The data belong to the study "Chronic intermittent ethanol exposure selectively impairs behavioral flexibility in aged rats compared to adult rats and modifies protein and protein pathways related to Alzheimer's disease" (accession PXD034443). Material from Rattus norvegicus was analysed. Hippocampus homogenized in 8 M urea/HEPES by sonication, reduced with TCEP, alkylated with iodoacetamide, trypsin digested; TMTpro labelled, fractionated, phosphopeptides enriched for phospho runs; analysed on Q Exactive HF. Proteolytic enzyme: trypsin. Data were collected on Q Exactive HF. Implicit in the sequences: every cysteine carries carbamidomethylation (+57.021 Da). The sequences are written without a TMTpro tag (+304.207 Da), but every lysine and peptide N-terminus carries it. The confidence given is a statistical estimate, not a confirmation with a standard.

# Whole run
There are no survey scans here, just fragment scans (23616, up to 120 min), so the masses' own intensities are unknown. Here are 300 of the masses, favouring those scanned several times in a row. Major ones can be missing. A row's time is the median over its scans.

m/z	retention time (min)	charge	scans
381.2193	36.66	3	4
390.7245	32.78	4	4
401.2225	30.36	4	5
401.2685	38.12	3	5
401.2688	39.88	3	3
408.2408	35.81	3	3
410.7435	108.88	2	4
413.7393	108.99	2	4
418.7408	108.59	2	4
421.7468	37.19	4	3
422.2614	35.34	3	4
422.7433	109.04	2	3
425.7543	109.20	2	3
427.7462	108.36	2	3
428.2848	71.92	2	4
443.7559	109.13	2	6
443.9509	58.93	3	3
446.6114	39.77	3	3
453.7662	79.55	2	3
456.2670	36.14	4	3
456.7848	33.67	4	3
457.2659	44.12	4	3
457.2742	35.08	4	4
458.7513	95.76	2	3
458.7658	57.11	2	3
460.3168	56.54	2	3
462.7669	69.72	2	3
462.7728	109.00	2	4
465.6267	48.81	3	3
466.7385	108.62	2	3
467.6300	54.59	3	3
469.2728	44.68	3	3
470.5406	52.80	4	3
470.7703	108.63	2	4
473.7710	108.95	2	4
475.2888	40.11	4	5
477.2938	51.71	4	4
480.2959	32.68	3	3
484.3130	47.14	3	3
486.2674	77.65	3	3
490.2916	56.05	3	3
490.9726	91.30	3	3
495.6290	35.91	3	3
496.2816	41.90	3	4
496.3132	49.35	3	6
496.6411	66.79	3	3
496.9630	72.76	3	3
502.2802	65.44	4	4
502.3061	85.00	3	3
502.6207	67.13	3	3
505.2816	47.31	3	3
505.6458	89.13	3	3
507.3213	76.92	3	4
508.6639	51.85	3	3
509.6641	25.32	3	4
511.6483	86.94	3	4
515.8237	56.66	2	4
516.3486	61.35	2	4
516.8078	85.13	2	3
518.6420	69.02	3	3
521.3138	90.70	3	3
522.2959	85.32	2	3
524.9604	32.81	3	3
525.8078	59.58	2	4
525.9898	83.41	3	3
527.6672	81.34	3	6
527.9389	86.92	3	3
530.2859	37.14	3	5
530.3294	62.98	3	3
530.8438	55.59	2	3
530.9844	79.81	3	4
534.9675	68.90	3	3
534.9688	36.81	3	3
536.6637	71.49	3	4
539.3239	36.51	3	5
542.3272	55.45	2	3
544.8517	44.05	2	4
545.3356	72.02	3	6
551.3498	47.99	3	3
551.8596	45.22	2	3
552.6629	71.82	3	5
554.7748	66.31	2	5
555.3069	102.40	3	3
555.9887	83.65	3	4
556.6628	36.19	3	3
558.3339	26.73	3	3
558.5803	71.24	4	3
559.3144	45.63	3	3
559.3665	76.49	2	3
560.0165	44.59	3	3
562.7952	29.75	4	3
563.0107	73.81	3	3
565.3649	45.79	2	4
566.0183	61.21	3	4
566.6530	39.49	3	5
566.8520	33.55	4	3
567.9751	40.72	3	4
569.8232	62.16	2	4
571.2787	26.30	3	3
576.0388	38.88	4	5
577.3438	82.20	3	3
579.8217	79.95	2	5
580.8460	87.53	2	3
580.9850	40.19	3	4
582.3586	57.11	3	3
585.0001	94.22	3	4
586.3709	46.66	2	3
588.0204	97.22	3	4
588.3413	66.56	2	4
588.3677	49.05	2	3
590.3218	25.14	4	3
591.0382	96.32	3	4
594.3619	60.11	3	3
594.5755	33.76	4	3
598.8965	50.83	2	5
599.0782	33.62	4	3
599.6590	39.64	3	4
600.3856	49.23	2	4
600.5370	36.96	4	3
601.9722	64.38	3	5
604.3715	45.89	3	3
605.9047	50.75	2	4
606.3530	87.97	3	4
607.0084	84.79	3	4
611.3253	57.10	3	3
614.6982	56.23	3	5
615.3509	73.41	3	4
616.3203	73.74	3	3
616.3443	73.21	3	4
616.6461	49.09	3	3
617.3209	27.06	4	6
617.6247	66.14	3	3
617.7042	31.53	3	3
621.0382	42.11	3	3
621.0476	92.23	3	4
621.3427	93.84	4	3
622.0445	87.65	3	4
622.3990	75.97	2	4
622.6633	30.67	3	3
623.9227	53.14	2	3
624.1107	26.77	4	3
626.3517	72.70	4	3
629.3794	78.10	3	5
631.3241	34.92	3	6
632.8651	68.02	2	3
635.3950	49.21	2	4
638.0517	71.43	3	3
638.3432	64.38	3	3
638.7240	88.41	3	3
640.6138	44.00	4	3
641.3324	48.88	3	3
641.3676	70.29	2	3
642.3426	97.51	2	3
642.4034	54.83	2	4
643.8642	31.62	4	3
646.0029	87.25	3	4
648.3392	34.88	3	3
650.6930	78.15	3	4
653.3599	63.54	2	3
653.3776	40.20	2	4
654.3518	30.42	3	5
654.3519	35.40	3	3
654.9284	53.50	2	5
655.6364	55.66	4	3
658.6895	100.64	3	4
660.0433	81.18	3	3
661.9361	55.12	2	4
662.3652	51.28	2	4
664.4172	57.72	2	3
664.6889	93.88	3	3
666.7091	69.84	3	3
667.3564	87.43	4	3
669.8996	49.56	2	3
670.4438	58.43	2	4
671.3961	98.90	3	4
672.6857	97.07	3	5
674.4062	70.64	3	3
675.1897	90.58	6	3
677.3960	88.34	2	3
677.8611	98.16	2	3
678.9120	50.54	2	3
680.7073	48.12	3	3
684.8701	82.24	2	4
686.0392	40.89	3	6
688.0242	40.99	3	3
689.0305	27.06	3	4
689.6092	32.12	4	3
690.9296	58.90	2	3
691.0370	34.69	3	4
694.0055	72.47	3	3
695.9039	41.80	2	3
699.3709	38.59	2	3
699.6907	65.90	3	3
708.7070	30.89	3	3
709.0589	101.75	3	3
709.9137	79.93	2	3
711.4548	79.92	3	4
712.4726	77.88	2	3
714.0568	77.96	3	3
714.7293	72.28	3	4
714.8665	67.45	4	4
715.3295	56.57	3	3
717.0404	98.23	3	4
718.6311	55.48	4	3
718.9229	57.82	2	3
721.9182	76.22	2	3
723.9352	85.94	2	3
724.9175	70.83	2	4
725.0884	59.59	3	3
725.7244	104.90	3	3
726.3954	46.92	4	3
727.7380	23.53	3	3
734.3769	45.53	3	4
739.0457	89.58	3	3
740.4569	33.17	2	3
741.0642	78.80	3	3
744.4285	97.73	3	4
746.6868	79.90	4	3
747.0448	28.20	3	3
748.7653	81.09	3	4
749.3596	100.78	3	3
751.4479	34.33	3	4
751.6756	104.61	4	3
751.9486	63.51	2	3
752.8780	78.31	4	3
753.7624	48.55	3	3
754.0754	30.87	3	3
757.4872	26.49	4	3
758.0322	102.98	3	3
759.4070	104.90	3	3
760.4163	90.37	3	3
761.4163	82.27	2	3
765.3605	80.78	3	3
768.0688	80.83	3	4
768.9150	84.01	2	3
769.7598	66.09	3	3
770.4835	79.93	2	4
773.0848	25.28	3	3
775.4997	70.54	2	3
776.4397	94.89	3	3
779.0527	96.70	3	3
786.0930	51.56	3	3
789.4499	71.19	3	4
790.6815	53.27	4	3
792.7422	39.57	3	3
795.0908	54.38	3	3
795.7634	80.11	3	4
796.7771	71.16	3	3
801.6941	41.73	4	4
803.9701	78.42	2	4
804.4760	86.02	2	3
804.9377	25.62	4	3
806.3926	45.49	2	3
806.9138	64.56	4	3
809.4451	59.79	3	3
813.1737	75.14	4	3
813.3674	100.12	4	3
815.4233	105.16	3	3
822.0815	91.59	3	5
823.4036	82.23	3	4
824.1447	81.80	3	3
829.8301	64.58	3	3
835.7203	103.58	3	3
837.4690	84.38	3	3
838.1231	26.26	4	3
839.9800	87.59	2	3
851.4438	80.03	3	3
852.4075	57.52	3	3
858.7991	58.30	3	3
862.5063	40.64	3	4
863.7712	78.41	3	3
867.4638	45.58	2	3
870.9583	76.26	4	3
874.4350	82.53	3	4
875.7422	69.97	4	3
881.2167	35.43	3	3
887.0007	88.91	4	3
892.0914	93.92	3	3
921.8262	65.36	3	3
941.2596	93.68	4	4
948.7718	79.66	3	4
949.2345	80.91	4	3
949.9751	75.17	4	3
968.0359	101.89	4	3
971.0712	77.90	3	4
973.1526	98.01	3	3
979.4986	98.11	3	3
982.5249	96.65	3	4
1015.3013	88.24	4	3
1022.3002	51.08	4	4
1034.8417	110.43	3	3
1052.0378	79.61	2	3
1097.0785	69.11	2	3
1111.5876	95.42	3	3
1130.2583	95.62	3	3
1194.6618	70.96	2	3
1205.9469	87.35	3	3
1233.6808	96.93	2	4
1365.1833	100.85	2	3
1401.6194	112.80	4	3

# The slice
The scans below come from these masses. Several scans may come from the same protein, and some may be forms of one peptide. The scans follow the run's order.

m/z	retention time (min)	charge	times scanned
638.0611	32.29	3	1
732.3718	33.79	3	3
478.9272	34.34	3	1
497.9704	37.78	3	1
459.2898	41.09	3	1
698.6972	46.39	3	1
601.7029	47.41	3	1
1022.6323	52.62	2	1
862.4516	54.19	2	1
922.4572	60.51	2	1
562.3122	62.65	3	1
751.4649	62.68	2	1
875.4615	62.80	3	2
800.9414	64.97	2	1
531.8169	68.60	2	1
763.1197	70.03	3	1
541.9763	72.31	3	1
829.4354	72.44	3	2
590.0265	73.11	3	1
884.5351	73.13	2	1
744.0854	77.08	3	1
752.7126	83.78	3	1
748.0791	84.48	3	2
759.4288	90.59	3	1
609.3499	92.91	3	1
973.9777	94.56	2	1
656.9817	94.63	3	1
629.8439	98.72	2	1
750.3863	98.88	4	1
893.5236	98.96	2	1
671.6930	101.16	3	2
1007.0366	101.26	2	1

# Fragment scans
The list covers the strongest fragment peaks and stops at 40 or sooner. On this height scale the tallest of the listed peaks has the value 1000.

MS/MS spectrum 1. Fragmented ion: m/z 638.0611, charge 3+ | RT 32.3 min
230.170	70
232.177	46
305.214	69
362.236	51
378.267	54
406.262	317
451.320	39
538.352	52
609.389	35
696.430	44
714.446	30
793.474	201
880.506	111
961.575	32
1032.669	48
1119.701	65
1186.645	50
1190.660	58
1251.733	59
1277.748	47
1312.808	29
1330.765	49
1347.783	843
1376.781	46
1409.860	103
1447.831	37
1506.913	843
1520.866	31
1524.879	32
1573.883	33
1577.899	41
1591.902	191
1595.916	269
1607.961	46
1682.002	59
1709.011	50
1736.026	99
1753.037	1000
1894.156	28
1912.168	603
Proposed sequence: TPPKSPSASK
Match confidence: confident
Ion assignments: 305.214 intact tag, 378.267 a1, 406.262 b1, 451.320 y1, 538.352 y2, 609.389 y3, 714.446 int(PPKS), 793.474 y5, 880.506 y6, 1032.669 b4, 1119.701 b5, 1312.808 y7, 1409.860 y8, 1506.913 y9, 1912.168 prec

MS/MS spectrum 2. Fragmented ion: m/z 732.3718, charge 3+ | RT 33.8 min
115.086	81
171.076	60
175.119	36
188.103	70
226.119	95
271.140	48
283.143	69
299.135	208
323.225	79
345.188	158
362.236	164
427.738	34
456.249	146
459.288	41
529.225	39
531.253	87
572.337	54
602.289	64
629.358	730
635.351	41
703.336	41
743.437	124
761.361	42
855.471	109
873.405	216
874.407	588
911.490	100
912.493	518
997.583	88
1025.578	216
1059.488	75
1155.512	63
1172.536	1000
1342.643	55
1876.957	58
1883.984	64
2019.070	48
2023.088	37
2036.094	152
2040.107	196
Proposed sequence: GPP[+15.9949]GPQGLP[+15.9949]GQP[+15.9949]GTAGEP[+15.9949]GR
Match confidence: likely
Ion assignments: 175.119 y1, 299.135 int(P[+15.9949]GQ), 345.188 y3, 362.236 b1, 459.288 b2, 529.225 int(P[+15.9949]GTAGE), 531.253 y5, 572.337 b3, 602.289 y6, 629.358 b4, 703.336 y7, 873.405 y9, 911.490 b7

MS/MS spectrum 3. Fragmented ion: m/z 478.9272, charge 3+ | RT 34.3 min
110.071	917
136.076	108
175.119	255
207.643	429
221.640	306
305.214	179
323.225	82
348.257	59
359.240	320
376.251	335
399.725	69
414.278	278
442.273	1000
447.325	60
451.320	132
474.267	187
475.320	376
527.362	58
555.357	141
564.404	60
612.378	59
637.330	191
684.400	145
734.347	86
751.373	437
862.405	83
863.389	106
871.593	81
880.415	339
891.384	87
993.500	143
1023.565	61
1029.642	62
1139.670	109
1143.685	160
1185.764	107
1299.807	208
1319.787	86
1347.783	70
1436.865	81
Proposed sequence: HLENYDAIR
Match confidence: confident
Ion assignments: 110.071 immonium H, 136.076 immonium Y, 175.119 y1, 221.640 b1 2+, 305.214 intact tag, 359.240 y3, 399.725 b4 2+, 414.278 a1, 442.273 b1, 474.267 y4, 527.362 a2, 555.357 b2, 637.330 y5, 684.400 b3, 734.347 y6-NH3, 751.373 y6, 862.405 y7-H2O, 863.389 y7-NH3, 880.415 y7, 993.500 y8

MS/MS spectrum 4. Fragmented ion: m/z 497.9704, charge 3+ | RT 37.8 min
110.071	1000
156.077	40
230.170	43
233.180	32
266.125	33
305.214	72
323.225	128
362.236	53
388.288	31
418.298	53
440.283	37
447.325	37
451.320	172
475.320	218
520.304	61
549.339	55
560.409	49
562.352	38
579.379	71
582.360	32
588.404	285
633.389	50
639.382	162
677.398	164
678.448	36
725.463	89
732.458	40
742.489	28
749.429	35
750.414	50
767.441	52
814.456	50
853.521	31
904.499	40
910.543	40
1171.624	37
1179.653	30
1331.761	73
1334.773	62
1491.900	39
Proposed sequence: LMQHVQK
Match confidence: confident
Ion assignments: 110.071 immonium H, 266.125 int(QH), 305.214 intact tag, 418.298 b1, 451.320 y1, 549.339 b2, 562.352 y2-NH3, 579.379 y2, 677.398 b3, 678.448 y3, 814.456 b4, 1491.900 prec

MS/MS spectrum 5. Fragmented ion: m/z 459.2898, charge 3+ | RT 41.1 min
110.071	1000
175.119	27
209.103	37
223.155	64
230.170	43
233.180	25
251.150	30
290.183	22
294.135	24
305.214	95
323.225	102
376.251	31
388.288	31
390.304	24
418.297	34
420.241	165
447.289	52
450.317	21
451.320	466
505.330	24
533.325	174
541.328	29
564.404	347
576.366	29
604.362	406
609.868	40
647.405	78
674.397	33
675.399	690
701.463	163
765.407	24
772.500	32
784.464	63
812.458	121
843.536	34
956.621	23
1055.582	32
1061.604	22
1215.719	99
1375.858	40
Proposed sequence: DIAAHIK
Match confidence: confident
Ion assignments: 110.071 immonium H, 209.103 int(AH), 223.155 int(HI-CO), 251.150 int(HI), 305.214 intact tag, 420.241 b1, 451.320 y1, 505.330 a2, 533.325 b2, 564.404 y2, 576.366 a3, 604.362 b3, 647.405 a4, 675.399 b4, 701.463 y3, 772.500 y4, 784.464 a5, 812.458 b5, 843.536 y5, 956.621 y6, 1375.858 prec

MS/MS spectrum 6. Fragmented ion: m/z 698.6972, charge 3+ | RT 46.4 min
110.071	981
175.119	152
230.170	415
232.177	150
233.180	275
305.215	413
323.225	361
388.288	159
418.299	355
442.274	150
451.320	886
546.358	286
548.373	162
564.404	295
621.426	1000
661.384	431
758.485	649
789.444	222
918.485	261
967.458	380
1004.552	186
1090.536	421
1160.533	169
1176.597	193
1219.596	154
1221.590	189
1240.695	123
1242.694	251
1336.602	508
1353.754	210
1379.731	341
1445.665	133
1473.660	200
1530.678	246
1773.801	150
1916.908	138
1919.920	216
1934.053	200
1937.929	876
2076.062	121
Proposed sequence: LQDQEGDMDHGLK
Match confidence: confident
Ion assignments: 110.071 immonium H, 305.215 intact tag, 418.299 b1, 451.320 y1, 546.358 b2, 564.404 y2, 621.426 y3, 661.384 b3, 758.485 y4, 789.444 b4, 918.485 b5, 1004.552 y6, 1090.536 b7, 1176.597 y8, 1336.602 b9, 1445.665 a10, 1473.660 b10, 1530.678 b11

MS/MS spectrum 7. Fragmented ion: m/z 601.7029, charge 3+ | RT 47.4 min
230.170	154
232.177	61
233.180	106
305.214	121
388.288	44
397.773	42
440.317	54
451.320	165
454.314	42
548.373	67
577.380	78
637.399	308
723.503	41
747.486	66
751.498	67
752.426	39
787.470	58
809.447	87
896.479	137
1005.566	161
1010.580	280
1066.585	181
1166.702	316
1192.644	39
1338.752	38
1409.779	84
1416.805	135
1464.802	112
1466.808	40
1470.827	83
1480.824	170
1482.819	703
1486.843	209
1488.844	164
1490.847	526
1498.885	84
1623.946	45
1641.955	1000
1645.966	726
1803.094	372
Proposed sequence: KGISGDWK
Match confidence: confident
Ion assignments: 305.214 intact tag, 397.773 b2 2+, 451.320 y1, 454.314 b3 2+, 637.399 y2, 752.426 y3, 809.447 y4, 896.479 y5, 1066.585 y7, 1166.702 b6, 1803.094 prec

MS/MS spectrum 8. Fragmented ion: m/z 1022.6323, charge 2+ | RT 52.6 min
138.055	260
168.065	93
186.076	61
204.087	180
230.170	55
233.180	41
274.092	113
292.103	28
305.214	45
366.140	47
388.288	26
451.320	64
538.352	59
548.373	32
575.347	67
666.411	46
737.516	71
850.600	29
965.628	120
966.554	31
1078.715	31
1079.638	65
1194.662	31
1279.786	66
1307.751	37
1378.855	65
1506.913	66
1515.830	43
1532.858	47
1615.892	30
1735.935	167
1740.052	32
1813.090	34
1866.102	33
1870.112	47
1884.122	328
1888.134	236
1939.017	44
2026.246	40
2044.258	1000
Proposed sequence: KLDLSNVQSK
Match confidence: confident
Ion assignments: 305.214 intact tag, 451.320 y1, 538.352 y2, 666.411 y3, 737.516 b1, 850.600 b2, 965.628 b3, 966.554 y6, 1078.715 b4, 1079.638 y7, 1194.662 y8, 1279.786 b6, 1307.751 y9, 1378.855 b7, 1506.913 b8, 2044.258 prec

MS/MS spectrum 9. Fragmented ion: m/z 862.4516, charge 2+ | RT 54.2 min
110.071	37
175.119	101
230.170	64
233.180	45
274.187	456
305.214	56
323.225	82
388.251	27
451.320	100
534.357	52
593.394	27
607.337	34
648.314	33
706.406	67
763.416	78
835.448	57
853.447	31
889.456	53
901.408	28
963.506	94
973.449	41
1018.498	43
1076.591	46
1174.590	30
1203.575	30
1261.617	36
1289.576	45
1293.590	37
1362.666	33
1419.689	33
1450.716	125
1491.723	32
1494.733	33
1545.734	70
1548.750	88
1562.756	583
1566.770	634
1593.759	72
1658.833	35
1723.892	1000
Proposed sequence: GTSGVEQICVDVR
Match confidence: confident
Ion assignments: 175.119 y1, 274.187 y2, 305.214 intact tag, 607.337 b4, 648.314 y5, 706.406 b5, 835.448 b6, 853.447 prec-H2O 2+, 889.456 y7, 963.506 b7, 1018.498 y8, 1076.591 b8, 1174.590 y10, 1261.617 y11, 1362.666 y12, 1450.716 b11, 1723.892 prec

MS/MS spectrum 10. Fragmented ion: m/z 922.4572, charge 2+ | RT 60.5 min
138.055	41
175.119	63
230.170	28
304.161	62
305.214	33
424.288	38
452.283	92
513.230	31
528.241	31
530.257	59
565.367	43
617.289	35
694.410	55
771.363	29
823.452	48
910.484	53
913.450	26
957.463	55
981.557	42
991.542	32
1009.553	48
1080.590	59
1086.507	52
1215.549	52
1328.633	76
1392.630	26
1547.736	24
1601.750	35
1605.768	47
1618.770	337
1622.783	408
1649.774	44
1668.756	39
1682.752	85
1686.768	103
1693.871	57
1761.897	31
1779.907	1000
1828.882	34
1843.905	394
Proposed sequence: FLEESVAM[+15.9949]SPEER
Match confidence: confident
Ion assignments: 175.119 y1, 304.161 y2, 305.214 intact tag, 424.288 a1, 452.283 b1, 513.230 y4-NH3, 530.257 y4, 565.367 b2, 617.289 y5, 694.410 b3, 771.363 y7-CH4SO, 823.452 b4, 910.484 b5, 913.450 prec-H2O 2+, 957.463 y9-CH4SO, 981.557 a6, 991.542 b6-H2O, 1009.553 b6, 1080.590 b7, 1086.507 y10-CH4SO, 1215.549 y11-CH4SO, 1328.633 y12-CH4SO, 1392.630 y12, 1843.905 prec

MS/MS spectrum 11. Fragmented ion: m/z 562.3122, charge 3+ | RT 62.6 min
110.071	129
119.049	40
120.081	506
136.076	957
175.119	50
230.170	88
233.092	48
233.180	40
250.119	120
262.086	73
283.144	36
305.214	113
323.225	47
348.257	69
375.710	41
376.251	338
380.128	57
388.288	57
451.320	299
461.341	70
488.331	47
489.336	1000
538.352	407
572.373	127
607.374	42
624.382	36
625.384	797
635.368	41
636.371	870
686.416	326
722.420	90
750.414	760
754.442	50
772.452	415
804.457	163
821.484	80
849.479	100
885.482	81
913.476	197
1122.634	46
Proposed sequence: AIM[+15.9949]NYFSSK
Match confidence: confident
Ion assignments: 120.081 immonium F, 136.076 immonium Y, 262.086 int(M[+15.9949]N), 305.214 intact tag, 348.257 a1, 376.251 b1, 451.320 y1, 461.341 a2, 489.336 b2, 538.352 y2, 572.373 b3-CH4SO, 607.374 y3-H2O, 625.384 y3, 636.371 b3, 686.416 b4-CH4SO, 722.420 a4, 750.414 b4, 754.442 y4-H2O, 772.452 y4, 849.479 b5-CH4SO, 885.482 a5, 913.476 b5

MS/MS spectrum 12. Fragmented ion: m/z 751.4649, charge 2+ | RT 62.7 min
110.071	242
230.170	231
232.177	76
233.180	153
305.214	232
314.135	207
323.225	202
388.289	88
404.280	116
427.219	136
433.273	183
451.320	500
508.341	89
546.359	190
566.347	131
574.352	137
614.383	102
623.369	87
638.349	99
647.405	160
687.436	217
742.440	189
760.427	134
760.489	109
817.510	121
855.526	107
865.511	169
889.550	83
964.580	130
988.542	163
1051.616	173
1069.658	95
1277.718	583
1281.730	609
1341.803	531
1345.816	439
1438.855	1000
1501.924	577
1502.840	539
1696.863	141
Proposed sequence: QLTLGAYK
Match confidence: confident
Ion assignments: 305.214 intact tag, 433.273 b1, 451.320 y1, 546.359 b2, 614.383 y2, 647.405 b3, 742.440 y4, 760.489 b4, 817.510 b5, 855.526 y5, 1051.616 b7, 1069.658 y7, 1501.924 prec

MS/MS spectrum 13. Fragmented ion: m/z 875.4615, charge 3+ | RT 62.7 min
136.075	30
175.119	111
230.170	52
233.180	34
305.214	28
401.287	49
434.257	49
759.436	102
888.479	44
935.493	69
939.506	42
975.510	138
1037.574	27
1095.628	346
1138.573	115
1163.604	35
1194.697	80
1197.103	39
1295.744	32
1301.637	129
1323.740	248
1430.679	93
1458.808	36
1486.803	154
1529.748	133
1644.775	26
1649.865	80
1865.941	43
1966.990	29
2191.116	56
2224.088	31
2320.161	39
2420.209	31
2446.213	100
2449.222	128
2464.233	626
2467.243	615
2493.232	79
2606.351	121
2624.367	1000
Proposed sequence: EKNDVEYYSETQELLR
Match confidence: confident
Ion assignments: 136.075 immonium Y, 175.119 y1, 305.214 intact tag, 401.287 y3, 434.257 b1, 759.436 y6, 888.479 y7, 975.510 y8, 1095.628 b4, 1138.573 y9, 1194.697 b5, 1295.744 a6, 1301.637 y10, 1323.740 b6, 1430.679 y11, 1458.808 a7, 1486.803 b7, 1529.748 y12, 1644.775 y13, 1649.865 b8, 1865.941 b10, 1966.990 b11, 2191.116 y15, 2224.088 b13, 2320.161 b14-NH3, 2624.367 prec

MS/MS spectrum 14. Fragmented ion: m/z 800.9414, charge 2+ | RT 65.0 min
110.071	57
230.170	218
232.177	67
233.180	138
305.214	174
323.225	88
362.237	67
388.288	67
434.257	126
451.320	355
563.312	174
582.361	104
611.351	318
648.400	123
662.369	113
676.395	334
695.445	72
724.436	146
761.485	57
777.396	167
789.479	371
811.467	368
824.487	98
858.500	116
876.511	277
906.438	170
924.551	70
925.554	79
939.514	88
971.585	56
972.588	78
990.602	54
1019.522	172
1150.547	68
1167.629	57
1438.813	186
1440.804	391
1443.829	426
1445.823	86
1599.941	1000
Proposed sequence: ELDDELMK
Match confidence: confident
Ion assignments: 305.214 intact tag, 434.257 b1, 451.320 y1, 582.361 y2, 662.369 b3, 695.445 y3, 777.396 b4, 824.487 y4, 906.438 b5, 939.514 y5, 1019.522 b6, 1167.629 y7

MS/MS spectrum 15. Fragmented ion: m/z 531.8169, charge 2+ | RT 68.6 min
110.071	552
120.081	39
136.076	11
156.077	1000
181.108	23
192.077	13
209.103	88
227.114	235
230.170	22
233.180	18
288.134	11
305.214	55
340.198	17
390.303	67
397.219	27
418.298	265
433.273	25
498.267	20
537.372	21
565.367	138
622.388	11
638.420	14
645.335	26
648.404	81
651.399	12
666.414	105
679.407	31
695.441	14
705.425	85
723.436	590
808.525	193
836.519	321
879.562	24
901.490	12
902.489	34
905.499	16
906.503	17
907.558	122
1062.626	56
Proposed sequence: LFTGLAH
Match confidence: confident
Ion assignments: 110.071 immonium H, 120.081 immonium F, 156.077 y1, 209.103 y2-H2O, 227.114 y2, 305.214 intact tag, 340.198 y3, 390.303 a1, 397.219 y4, 418.298 b1, 498.267 y5, 537.372 a2, 565.367 b2, 638.420 a3, 645.335 y6, 648.404 b3-H2O, 666.414 b3, 695.441 a4, 705.425 b4-H2O, 723.436 b4, 808.525 a5, 836.519 b5, 879.562 a6, 907.558 b6, 1062.626 prec

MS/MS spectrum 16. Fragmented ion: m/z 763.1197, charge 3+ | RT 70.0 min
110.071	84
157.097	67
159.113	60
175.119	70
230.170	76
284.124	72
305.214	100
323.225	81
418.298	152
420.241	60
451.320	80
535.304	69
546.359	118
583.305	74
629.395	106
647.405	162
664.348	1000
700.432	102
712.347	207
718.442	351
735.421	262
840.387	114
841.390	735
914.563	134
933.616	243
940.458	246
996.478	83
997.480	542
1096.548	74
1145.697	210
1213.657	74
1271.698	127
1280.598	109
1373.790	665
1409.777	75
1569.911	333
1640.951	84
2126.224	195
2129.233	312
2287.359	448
Proposed sequence: LQTAPVPMPDLKNVR
Match confidence: confident
Ion assignments: 175.119 y1, 305.214 intact tag, 418.298 b1, 546.359 b2, 629.395 b3-H2O, 647.405 b3, 700.432 b4-H2O, 718.442 b4, 914.563 b6, 933.616 y5, 1145.697 y7, 1373.790 y9, 1569.911 y11, 1640.951 y12, 2287.359 prec

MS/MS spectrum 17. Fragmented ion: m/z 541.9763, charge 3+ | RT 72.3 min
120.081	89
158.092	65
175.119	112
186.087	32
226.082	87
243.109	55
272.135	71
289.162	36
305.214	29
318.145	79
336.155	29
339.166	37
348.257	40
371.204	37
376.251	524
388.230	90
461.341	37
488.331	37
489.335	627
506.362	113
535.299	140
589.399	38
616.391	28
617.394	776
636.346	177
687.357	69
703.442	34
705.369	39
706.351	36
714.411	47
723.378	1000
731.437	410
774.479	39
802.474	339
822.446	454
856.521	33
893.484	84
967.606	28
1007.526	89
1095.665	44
Proposed sequence: ALQNAVSTFVNR
Match confidence: confident
Ion assignments: 120.081 immonium F, 158.092 y1-NH3, 175.119 y1, 186.087 int(NA), 243.109 int(QN), 272.135 y2-NH3, 289.162 y2, 305.214 intact tag, 318.145 int(STF-H2O), 336.155 int(STF), 348.257 a1, 371.204 y3-NH3, 376.251 b1, 388.230 y3, 461.341 a2, 489.335 b2, 535.299 y4, 589.399 a3, 617.394 b3, 636.346 y5, 703.442 a4, 705.369 y6-H2O, 706.351 y6-NH3, 714.411 b4-NH3, 723.378 y6, 731.437 b4, 774.479 a5, 802.474 b5, 822.446 y7, 893.484 y8, 1007.526 y9

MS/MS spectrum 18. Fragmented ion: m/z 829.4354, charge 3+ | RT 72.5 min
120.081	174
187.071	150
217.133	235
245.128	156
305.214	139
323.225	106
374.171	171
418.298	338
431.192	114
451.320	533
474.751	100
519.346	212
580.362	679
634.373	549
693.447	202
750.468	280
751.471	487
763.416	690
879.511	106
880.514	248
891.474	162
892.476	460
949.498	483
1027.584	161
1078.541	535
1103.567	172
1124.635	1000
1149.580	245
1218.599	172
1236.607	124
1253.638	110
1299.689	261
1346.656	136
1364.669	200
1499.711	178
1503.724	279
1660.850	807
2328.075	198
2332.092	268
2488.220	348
Proposed sequence: LTDEQGEASQPFEGLEK
Match confidence: confident
Ion assignments: 120.081 immonium F, 305.214 intact tag, 374.171 int(PFE), 418.298 b1, 431.192 int(PFEG), 451.320 y1, 519.346 b2, 580.362 y2, 634.373 b3, 693.447 y3, 750.468 y4, 763.416 b4, 879.511 y5, 891.474 b5

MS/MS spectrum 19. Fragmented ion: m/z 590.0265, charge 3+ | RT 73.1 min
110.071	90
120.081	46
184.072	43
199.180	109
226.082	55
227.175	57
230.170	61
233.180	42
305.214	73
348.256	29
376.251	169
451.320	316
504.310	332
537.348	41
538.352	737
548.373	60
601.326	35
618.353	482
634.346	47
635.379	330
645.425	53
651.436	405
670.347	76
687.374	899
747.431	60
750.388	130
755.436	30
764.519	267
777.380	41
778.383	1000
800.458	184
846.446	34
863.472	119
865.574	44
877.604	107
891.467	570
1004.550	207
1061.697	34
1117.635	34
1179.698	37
Proposed sequence: AQNCIILLSK
Match confidence: confident
Ion assignments: 199.180 int(II-CO), 227.175 int(II), 305.214 intact tag, 348.256 a1, 376.251 b1, 451.320 y1, 504.310 b2, 538.352 y2, 601.326 b3-NH3, 618.353 b3, 651.436 y3, 750.388 a4, 764.519 y4, 778.383 b4, 863.472 a5, 877.604 y5, 891.467 b5, 1004.550 b6, 1117.635 b7

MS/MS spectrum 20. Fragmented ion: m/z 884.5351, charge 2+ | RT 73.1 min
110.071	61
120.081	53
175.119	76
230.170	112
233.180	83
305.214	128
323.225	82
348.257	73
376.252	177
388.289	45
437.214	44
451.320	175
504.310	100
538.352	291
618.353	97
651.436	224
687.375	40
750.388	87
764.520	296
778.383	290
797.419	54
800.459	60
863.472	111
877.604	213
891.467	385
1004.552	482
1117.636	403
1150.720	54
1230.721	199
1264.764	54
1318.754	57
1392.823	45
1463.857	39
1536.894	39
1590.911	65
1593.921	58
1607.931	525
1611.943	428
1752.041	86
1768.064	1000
Same neutral mass as scan 19, at another charge and at about the same time. The peaks in common include that scan's b5, b6, b7, y1, y2, y3, y4 and y5.
Proposed sequence: AQNCIILLSK
Match confidence: confident
Ion assignments: 305.214 intact tag, 348.257 a1, 376.252 b1, 451.320 y1, 504.310 b2, 538.352 y2, 618.353 b3, 651.436 y3, 750.388 a4, 764.520 y4, 778.383 b4, 863.472 a5, 877.604 y5, 891.467 b5, 1004.552 b6, 1117.636 b7, 1150.720 y7, 1230.721 b8, 1264.764 y8, 1392.823 y9, 1768.064 prec

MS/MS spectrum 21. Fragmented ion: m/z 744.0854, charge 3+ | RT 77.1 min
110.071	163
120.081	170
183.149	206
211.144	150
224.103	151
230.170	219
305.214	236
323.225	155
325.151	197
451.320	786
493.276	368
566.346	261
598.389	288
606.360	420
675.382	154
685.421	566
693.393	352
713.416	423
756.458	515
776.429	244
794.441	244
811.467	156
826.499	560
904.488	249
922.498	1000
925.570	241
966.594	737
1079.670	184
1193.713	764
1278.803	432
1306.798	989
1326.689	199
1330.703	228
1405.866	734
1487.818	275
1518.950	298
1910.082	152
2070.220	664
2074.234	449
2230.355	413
Proposed sequence: GMISTQPGSTPLASFK
Match confidence: confident
Ion assignments: 120.081 immonium F, 183.149 int(PL-CO), 211.144 int(PL), 305.214 intact tag, 451.320 y1, 493.276 b2, 598.389 y2, 606.360 b3, 675.382 b4-H2O, 685.421 y3, 693.393 b4, 756.458 y4, 776.429 b5-H2O, 794.441 b5, 904.488 b6-H2O, 922.498 b6, 966.594 y6

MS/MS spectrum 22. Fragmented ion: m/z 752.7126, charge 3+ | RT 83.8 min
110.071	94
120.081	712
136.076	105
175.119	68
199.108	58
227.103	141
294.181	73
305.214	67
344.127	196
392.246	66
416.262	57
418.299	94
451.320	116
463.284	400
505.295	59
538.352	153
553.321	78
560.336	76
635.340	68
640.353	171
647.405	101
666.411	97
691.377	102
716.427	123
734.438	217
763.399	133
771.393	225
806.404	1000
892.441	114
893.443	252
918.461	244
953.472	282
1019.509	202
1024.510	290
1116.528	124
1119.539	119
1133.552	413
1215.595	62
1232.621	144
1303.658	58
Proposed sequence: SAPMDFAVNTFMSHAGIR
Match confidence: confident
Ion assignments: 110.071 immonium H, 120.081 immonium F, 175.119 y1, 305.214 intact tag, 344.127 int(PMD), 392.246 b1, 416.262 y4, 463.284 b2, 553.321 y5, 560.336 b3, 640.353 y6, 691.377 b4, 771.393 y7, 806.404 b5, 918.461 y8, 953.472 b6, 1019.509 y9, 1024.510 b7, 1116.528 y10-NH3, 1133.552 y10, 1215.595 y11-NH3, 1232.621 y11, 1303.658 y12

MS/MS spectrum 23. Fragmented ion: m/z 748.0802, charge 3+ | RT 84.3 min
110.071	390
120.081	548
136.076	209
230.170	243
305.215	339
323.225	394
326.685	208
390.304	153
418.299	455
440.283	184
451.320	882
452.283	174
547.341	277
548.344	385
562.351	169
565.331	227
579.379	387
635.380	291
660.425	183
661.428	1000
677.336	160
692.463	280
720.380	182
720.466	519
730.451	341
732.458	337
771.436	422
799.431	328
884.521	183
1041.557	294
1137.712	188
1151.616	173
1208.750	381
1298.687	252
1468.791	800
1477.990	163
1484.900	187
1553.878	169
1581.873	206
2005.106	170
Proposed sequence: no peptide assigned

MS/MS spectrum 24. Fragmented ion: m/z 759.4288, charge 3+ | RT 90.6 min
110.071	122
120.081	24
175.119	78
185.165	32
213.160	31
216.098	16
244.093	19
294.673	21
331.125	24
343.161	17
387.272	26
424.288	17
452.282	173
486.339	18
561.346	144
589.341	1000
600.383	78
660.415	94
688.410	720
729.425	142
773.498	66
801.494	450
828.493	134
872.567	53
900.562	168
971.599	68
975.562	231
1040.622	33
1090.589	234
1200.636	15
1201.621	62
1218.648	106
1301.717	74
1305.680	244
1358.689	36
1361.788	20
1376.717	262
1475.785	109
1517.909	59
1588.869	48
Proposed sequence: FHVLVASQDFVENVLVR
Match confidence: confident
Ion assignments: 110.071 immonium H, 120.081 immonium F, 175.119 y1, 185.165 int(VL-CO), 213.160 int(VL), 216.098 int(SQ), 244.093 int(QD), 331.125 int(SQD), 343.161 int(VEN), 387.272 y3, 424.288 a1, 452.282 b1, 486.339 y4, 561.346 a2, 589.341 b2, 600.383 y5, 660.415 a3, 688.410 b3, 729.425 y6, 773.498 a4, 801.494 b4, 828.493 y7, 872.567 a5, 900.562 b5, 971.599 b6, 975.562 y8, 1040.622 b7-H2O, 1090.589 y9, 1200.636 y10-H2O, 1201.621 y10-NH3, 1218.648 y10, 1301.717 b9, 1305.680 y11, 1376.717 y12, 1475.785 y13, 1588.869 y14

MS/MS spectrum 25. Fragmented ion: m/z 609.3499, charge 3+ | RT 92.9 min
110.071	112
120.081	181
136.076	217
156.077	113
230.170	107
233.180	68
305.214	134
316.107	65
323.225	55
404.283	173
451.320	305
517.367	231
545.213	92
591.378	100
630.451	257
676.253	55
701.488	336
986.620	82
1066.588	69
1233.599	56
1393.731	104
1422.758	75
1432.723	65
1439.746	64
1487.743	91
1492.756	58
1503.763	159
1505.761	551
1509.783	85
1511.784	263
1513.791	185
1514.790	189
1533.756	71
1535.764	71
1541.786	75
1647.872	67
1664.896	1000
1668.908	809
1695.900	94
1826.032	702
Proposed sequence: unidentified

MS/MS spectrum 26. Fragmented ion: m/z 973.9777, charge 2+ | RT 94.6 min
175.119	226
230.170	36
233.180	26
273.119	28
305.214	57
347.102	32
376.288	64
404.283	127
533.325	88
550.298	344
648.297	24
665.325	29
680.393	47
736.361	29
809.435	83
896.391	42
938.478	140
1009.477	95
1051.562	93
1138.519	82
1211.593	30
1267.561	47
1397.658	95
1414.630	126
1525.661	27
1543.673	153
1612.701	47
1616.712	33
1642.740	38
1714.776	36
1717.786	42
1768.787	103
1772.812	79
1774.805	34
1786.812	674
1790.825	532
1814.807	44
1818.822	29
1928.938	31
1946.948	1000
Proposed sequence: VEFEELCADLFDR
Match confidence: confident
Ion assignments: 175.119 y1, 273.119 y2-NH3, 305.214 intact tag, 347.102 int(CAD), 376.288 a1, 404.283 b1, 533.325 b2, 550.298 y4, 648.297 y5-NH3, 665.325 y5, 680.393 b3, 736.361 y6, 809.435 b4, 896.391 y7, 938.478 b5, 1009.477 y8, 1051.562 b6, 1138.519 y9, 1211.593 b7, 1267.561 y10, 1397.658 b9, 1414.630 y11, 1525.661 y12-H2O, 1543.673 y12, 1946.948 prec

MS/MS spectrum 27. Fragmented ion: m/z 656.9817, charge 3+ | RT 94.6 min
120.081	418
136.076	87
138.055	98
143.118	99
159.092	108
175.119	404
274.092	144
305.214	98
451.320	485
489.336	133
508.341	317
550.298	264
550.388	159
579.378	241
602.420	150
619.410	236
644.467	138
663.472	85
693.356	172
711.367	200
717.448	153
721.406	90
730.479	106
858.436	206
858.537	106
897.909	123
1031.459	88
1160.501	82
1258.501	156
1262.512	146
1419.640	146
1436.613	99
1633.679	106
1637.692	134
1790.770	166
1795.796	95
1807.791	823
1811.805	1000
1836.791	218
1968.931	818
Proposed sequence: VEFEELCADLFDR + a sodium ion in place of a proton (+21.982 Da) (site open)
Match confidence: possible
Ion assignments: 120.081 immonium F, 175.119 y1, 305.214 intact tag, 550.298 y4, 1031.459 y8, 1160.501 y9, 1419.640 b9, 1436.613 y11, 1968.931 prec

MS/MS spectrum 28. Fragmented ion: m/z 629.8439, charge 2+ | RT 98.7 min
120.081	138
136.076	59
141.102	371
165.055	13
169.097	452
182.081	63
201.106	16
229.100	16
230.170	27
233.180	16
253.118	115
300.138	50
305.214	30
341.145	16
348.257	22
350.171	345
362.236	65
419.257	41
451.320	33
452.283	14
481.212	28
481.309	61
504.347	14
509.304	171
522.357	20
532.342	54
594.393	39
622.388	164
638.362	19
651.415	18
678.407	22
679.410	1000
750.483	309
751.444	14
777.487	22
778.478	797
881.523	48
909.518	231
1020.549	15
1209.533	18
Proposed sequence: GFLGVMPAY
Match confidence: confident
Ion assignments: 120.081 immonium F, 136.076 immonium Y, 141.102 int(PA-CO), 169.097 int(PA), 182.081 y1, 201.106 int(MP-CO), 229.100 int(MP), 253.118 y2, 300.138 int(MPA), 305.214 intact tag, 350.171 y3, 362.236 b1, 481.212 y4, 481.309 a2, 509.304 b2, 594.393 a3, 622.388 b3, 651.415 a4, 679.410 b4, 750.483 a5, 778.478 b5, 881.523 a6, 909.518 b6

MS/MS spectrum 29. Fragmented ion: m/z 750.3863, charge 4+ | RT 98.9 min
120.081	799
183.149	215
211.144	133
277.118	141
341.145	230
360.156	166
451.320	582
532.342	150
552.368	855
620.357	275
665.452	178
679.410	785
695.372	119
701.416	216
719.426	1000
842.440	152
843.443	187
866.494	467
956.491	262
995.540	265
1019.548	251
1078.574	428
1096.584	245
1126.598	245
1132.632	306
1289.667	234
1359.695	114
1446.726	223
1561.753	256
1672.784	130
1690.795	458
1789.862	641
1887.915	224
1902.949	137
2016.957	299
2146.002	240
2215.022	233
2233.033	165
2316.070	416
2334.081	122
Proposed sequence: unknown

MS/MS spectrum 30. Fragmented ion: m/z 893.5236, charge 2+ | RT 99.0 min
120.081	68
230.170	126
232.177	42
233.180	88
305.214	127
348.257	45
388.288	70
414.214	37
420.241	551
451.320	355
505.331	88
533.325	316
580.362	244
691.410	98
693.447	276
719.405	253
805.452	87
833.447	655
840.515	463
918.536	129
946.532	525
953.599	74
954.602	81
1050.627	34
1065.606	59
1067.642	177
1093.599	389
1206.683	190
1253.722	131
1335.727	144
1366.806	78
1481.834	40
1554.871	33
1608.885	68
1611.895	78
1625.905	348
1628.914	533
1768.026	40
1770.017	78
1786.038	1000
Proposed sequence: DIWNIFLEK
Match confidence: confident
Ion assignments: 120.081 immonium F, 305.214 intact tag, 414.214 int(IWN), 420.241 b1, 451.320 y1, 505.331 a2, 533.325 b2, 580.362 y2, 691.410 a3, 693.447 y3, 719.405 b3, 805.452 a4, 833.447 b4, 840.515 y4, 918.536 a5, 946.532 b5, 953.599 y5, 954.602 y5 13C, 1065.606 a6, 1067.642 y6, 1093.599 b6, 1206.683 b7, 1253.722 y7, 1335.727 b8, 1366.806 y8, 1786.038 prec

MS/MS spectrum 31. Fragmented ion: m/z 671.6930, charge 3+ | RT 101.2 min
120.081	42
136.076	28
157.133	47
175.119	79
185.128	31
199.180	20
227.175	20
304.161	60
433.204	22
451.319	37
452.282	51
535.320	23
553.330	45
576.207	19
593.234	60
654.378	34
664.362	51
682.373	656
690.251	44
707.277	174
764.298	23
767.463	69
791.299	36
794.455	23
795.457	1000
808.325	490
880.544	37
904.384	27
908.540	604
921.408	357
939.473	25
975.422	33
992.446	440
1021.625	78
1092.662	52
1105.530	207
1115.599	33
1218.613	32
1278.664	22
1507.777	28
Proposed sequence: FTELLLAITNCEER
Match confidence: confident
Ion assignments: 120.081 immonium F, 157.133 int(LA-CO), 175.119 y1, 185.128 int(LA), 199.180 int(LL-CO), 227.175 int(LL), 304.161 y2, 433.204 y3, 452.282 b1, 535.320 b2-H2O, 553.330 b2, 576.207 y4-NH3, 593.234 y4, 654.378 a3, 664.362 b3-H2O, 682.373 b3, 690.251 y5-NH3, 707.277 y5, 767.463 a4, 791.299 y6-NH3, 795.457 b4, 808.325 y6, 880.544 a5, 904.384 y7-NH3, 908.540 b5, 921.408 y7, 975.422 y8-NH3, 992.446 y8, 1021.625 b6, 1092.662 b7, 1105.530 y9, 1218.613 y10

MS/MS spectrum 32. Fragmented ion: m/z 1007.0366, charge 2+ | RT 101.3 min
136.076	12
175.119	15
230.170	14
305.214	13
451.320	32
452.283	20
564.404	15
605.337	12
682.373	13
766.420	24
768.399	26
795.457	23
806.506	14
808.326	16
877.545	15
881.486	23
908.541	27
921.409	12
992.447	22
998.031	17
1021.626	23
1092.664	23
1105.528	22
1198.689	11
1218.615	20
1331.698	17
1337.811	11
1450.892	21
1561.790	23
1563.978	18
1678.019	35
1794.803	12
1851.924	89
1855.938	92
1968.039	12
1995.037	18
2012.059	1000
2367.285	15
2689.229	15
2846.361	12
The same neutral mass as scan 31, at another charge and at about the same time. The peaks in common include scan 31's b6, b7, y1, y6, y7, y8, y9 and y10.
Proposed sequence: FTELLLAITNCEER
Match confidence: confident
Ion assignments: 175.119 y1, 305.214 intact tag, 452.283 b1, 682.373 b3, 795.457 b4, 808.326 y6, 908.541 b5, 921.409 y7, 992.447 y8, 998.031 prec-H2O 2+, 1021.626 b6, 1092.664 b7, 1105.528 y9, 1218.615 y10, 1331.698 y11, 1561.790 y13

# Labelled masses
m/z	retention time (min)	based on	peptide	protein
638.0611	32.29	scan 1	TPPKSPSASK	Mapt
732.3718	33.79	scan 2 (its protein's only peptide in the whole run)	GPP[+15.9949]GPQGLP[+15.9949]GQP[+15.9949]GTAGEP[+15.9949]GR (uncertain)	Col3a1, if the peptide is right (rests on one peptide)
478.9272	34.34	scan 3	HLENYDAIR	Uchl3
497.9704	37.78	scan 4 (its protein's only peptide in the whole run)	LMQHVQK	Mdn1 (rests on one peptide)
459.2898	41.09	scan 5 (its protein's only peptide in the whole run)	DIAAHIK	Dynll1 (rests on one peptide)
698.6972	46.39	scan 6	LQDQEGDMDHGLK	Mapt
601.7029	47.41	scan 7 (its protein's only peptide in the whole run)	KGISGDWK	Sult1d1 (or a close relative) (rests on one peptide)
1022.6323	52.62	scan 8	KLDLSNVQSK	Mapt
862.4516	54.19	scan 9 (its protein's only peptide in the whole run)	GTSGVEQICVDVR	Gpm6b (rests on one peptide)
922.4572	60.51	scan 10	FLEESVAM[+15.9949]SPEER	Uchl3
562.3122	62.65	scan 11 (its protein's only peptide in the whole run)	AIM[+15.9949]NYFSSK	Gsta6 (rests on one peptide)
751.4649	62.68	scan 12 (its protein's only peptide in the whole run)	QLTLGAYK	Yeats4 (rests on one peptide)
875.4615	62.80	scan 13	EKNDVEYYSETQELLR	Cyld
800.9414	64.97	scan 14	ELDDELMK	Crym
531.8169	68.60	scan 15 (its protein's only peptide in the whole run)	LFTGLAH	Cryl1 (rests on one peptide)
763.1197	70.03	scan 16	LQTAPVPMPDLKNVR	Mapt
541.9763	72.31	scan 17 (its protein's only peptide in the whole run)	ALQNAVSTFVNR	Hgs (rests on one peptide)
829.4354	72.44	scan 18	LTDEQGEASQPFEGLEK	Atg2b
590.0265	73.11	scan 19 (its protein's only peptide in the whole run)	AQNCIILLSK	Daam2 (rests on one peptide)
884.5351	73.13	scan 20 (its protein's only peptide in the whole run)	AQNCIILLSK	Daam2 (rests on one peptide)
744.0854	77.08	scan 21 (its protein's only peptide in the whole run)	GMISTQPGSTPLASFK	Kctd3 (rests on one peptide)
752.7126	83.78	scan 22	SAPMDFAVNTFMSHAGIR	Arhgef11
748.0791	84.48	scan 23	unknown	-
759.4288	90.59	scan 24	FHVLVASQDFVENVLVR	Tom1
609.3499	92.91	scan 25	unknown	-
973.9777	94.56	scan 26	VEFEELCADLFDR	Hyou1
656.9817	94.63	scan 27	VEFEELCADLFDR with a sodium ion in place of a proton (+21.982 Da); the site is not settled (only a guess)	Hyou1, if the peptide is right
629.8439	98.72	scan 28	GFLGVMPAY	Crym
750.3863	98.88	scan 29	unknown	-
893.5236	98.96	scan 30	DIWNIFLEK	Arhgef11
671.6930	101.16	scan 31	FTELLLAITNCEER	Cyld
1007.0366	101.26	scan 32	FTELLLAITNCEER	Cyld

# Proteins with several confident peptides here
- Scans 1, 6, 8 and 16: 4 peptides of Microtubule-associated protein tau (Mapt, P19332). These scans cover residues 21-33, 542-551, 554-568 and 592-601 of its 752 residues.
- Scans 3 and 10: 2 peptides of Ubiquitin carboxyl-terminal hydrolase isozyme L3 (Uchl3, Q91Y78). These scans cover residues 122-134 and 137-145 of its 230 residues.
- Scans 13, 31 and 32: 2 peptides of Ubiquitin carboxyl-terminal hydrolase CYLD (Cyld, Q66H62). These scans cover residues 96-109 and 623-638 of its 953 residues.
- Scans 14 and 28: 2 peptides of Ketimine reductase mu-crystallin (Crym, Q9QYU4). These scans cover residues 57-65 and 234-241 of its 313 residues.
- Scans 22 and 30: 2 peptides of Rho guanine nucleotide exchange factor 11 (Arhgef11, Q9ES67). These scans cover residues 380-388 and 486-503 of its 1527 residues.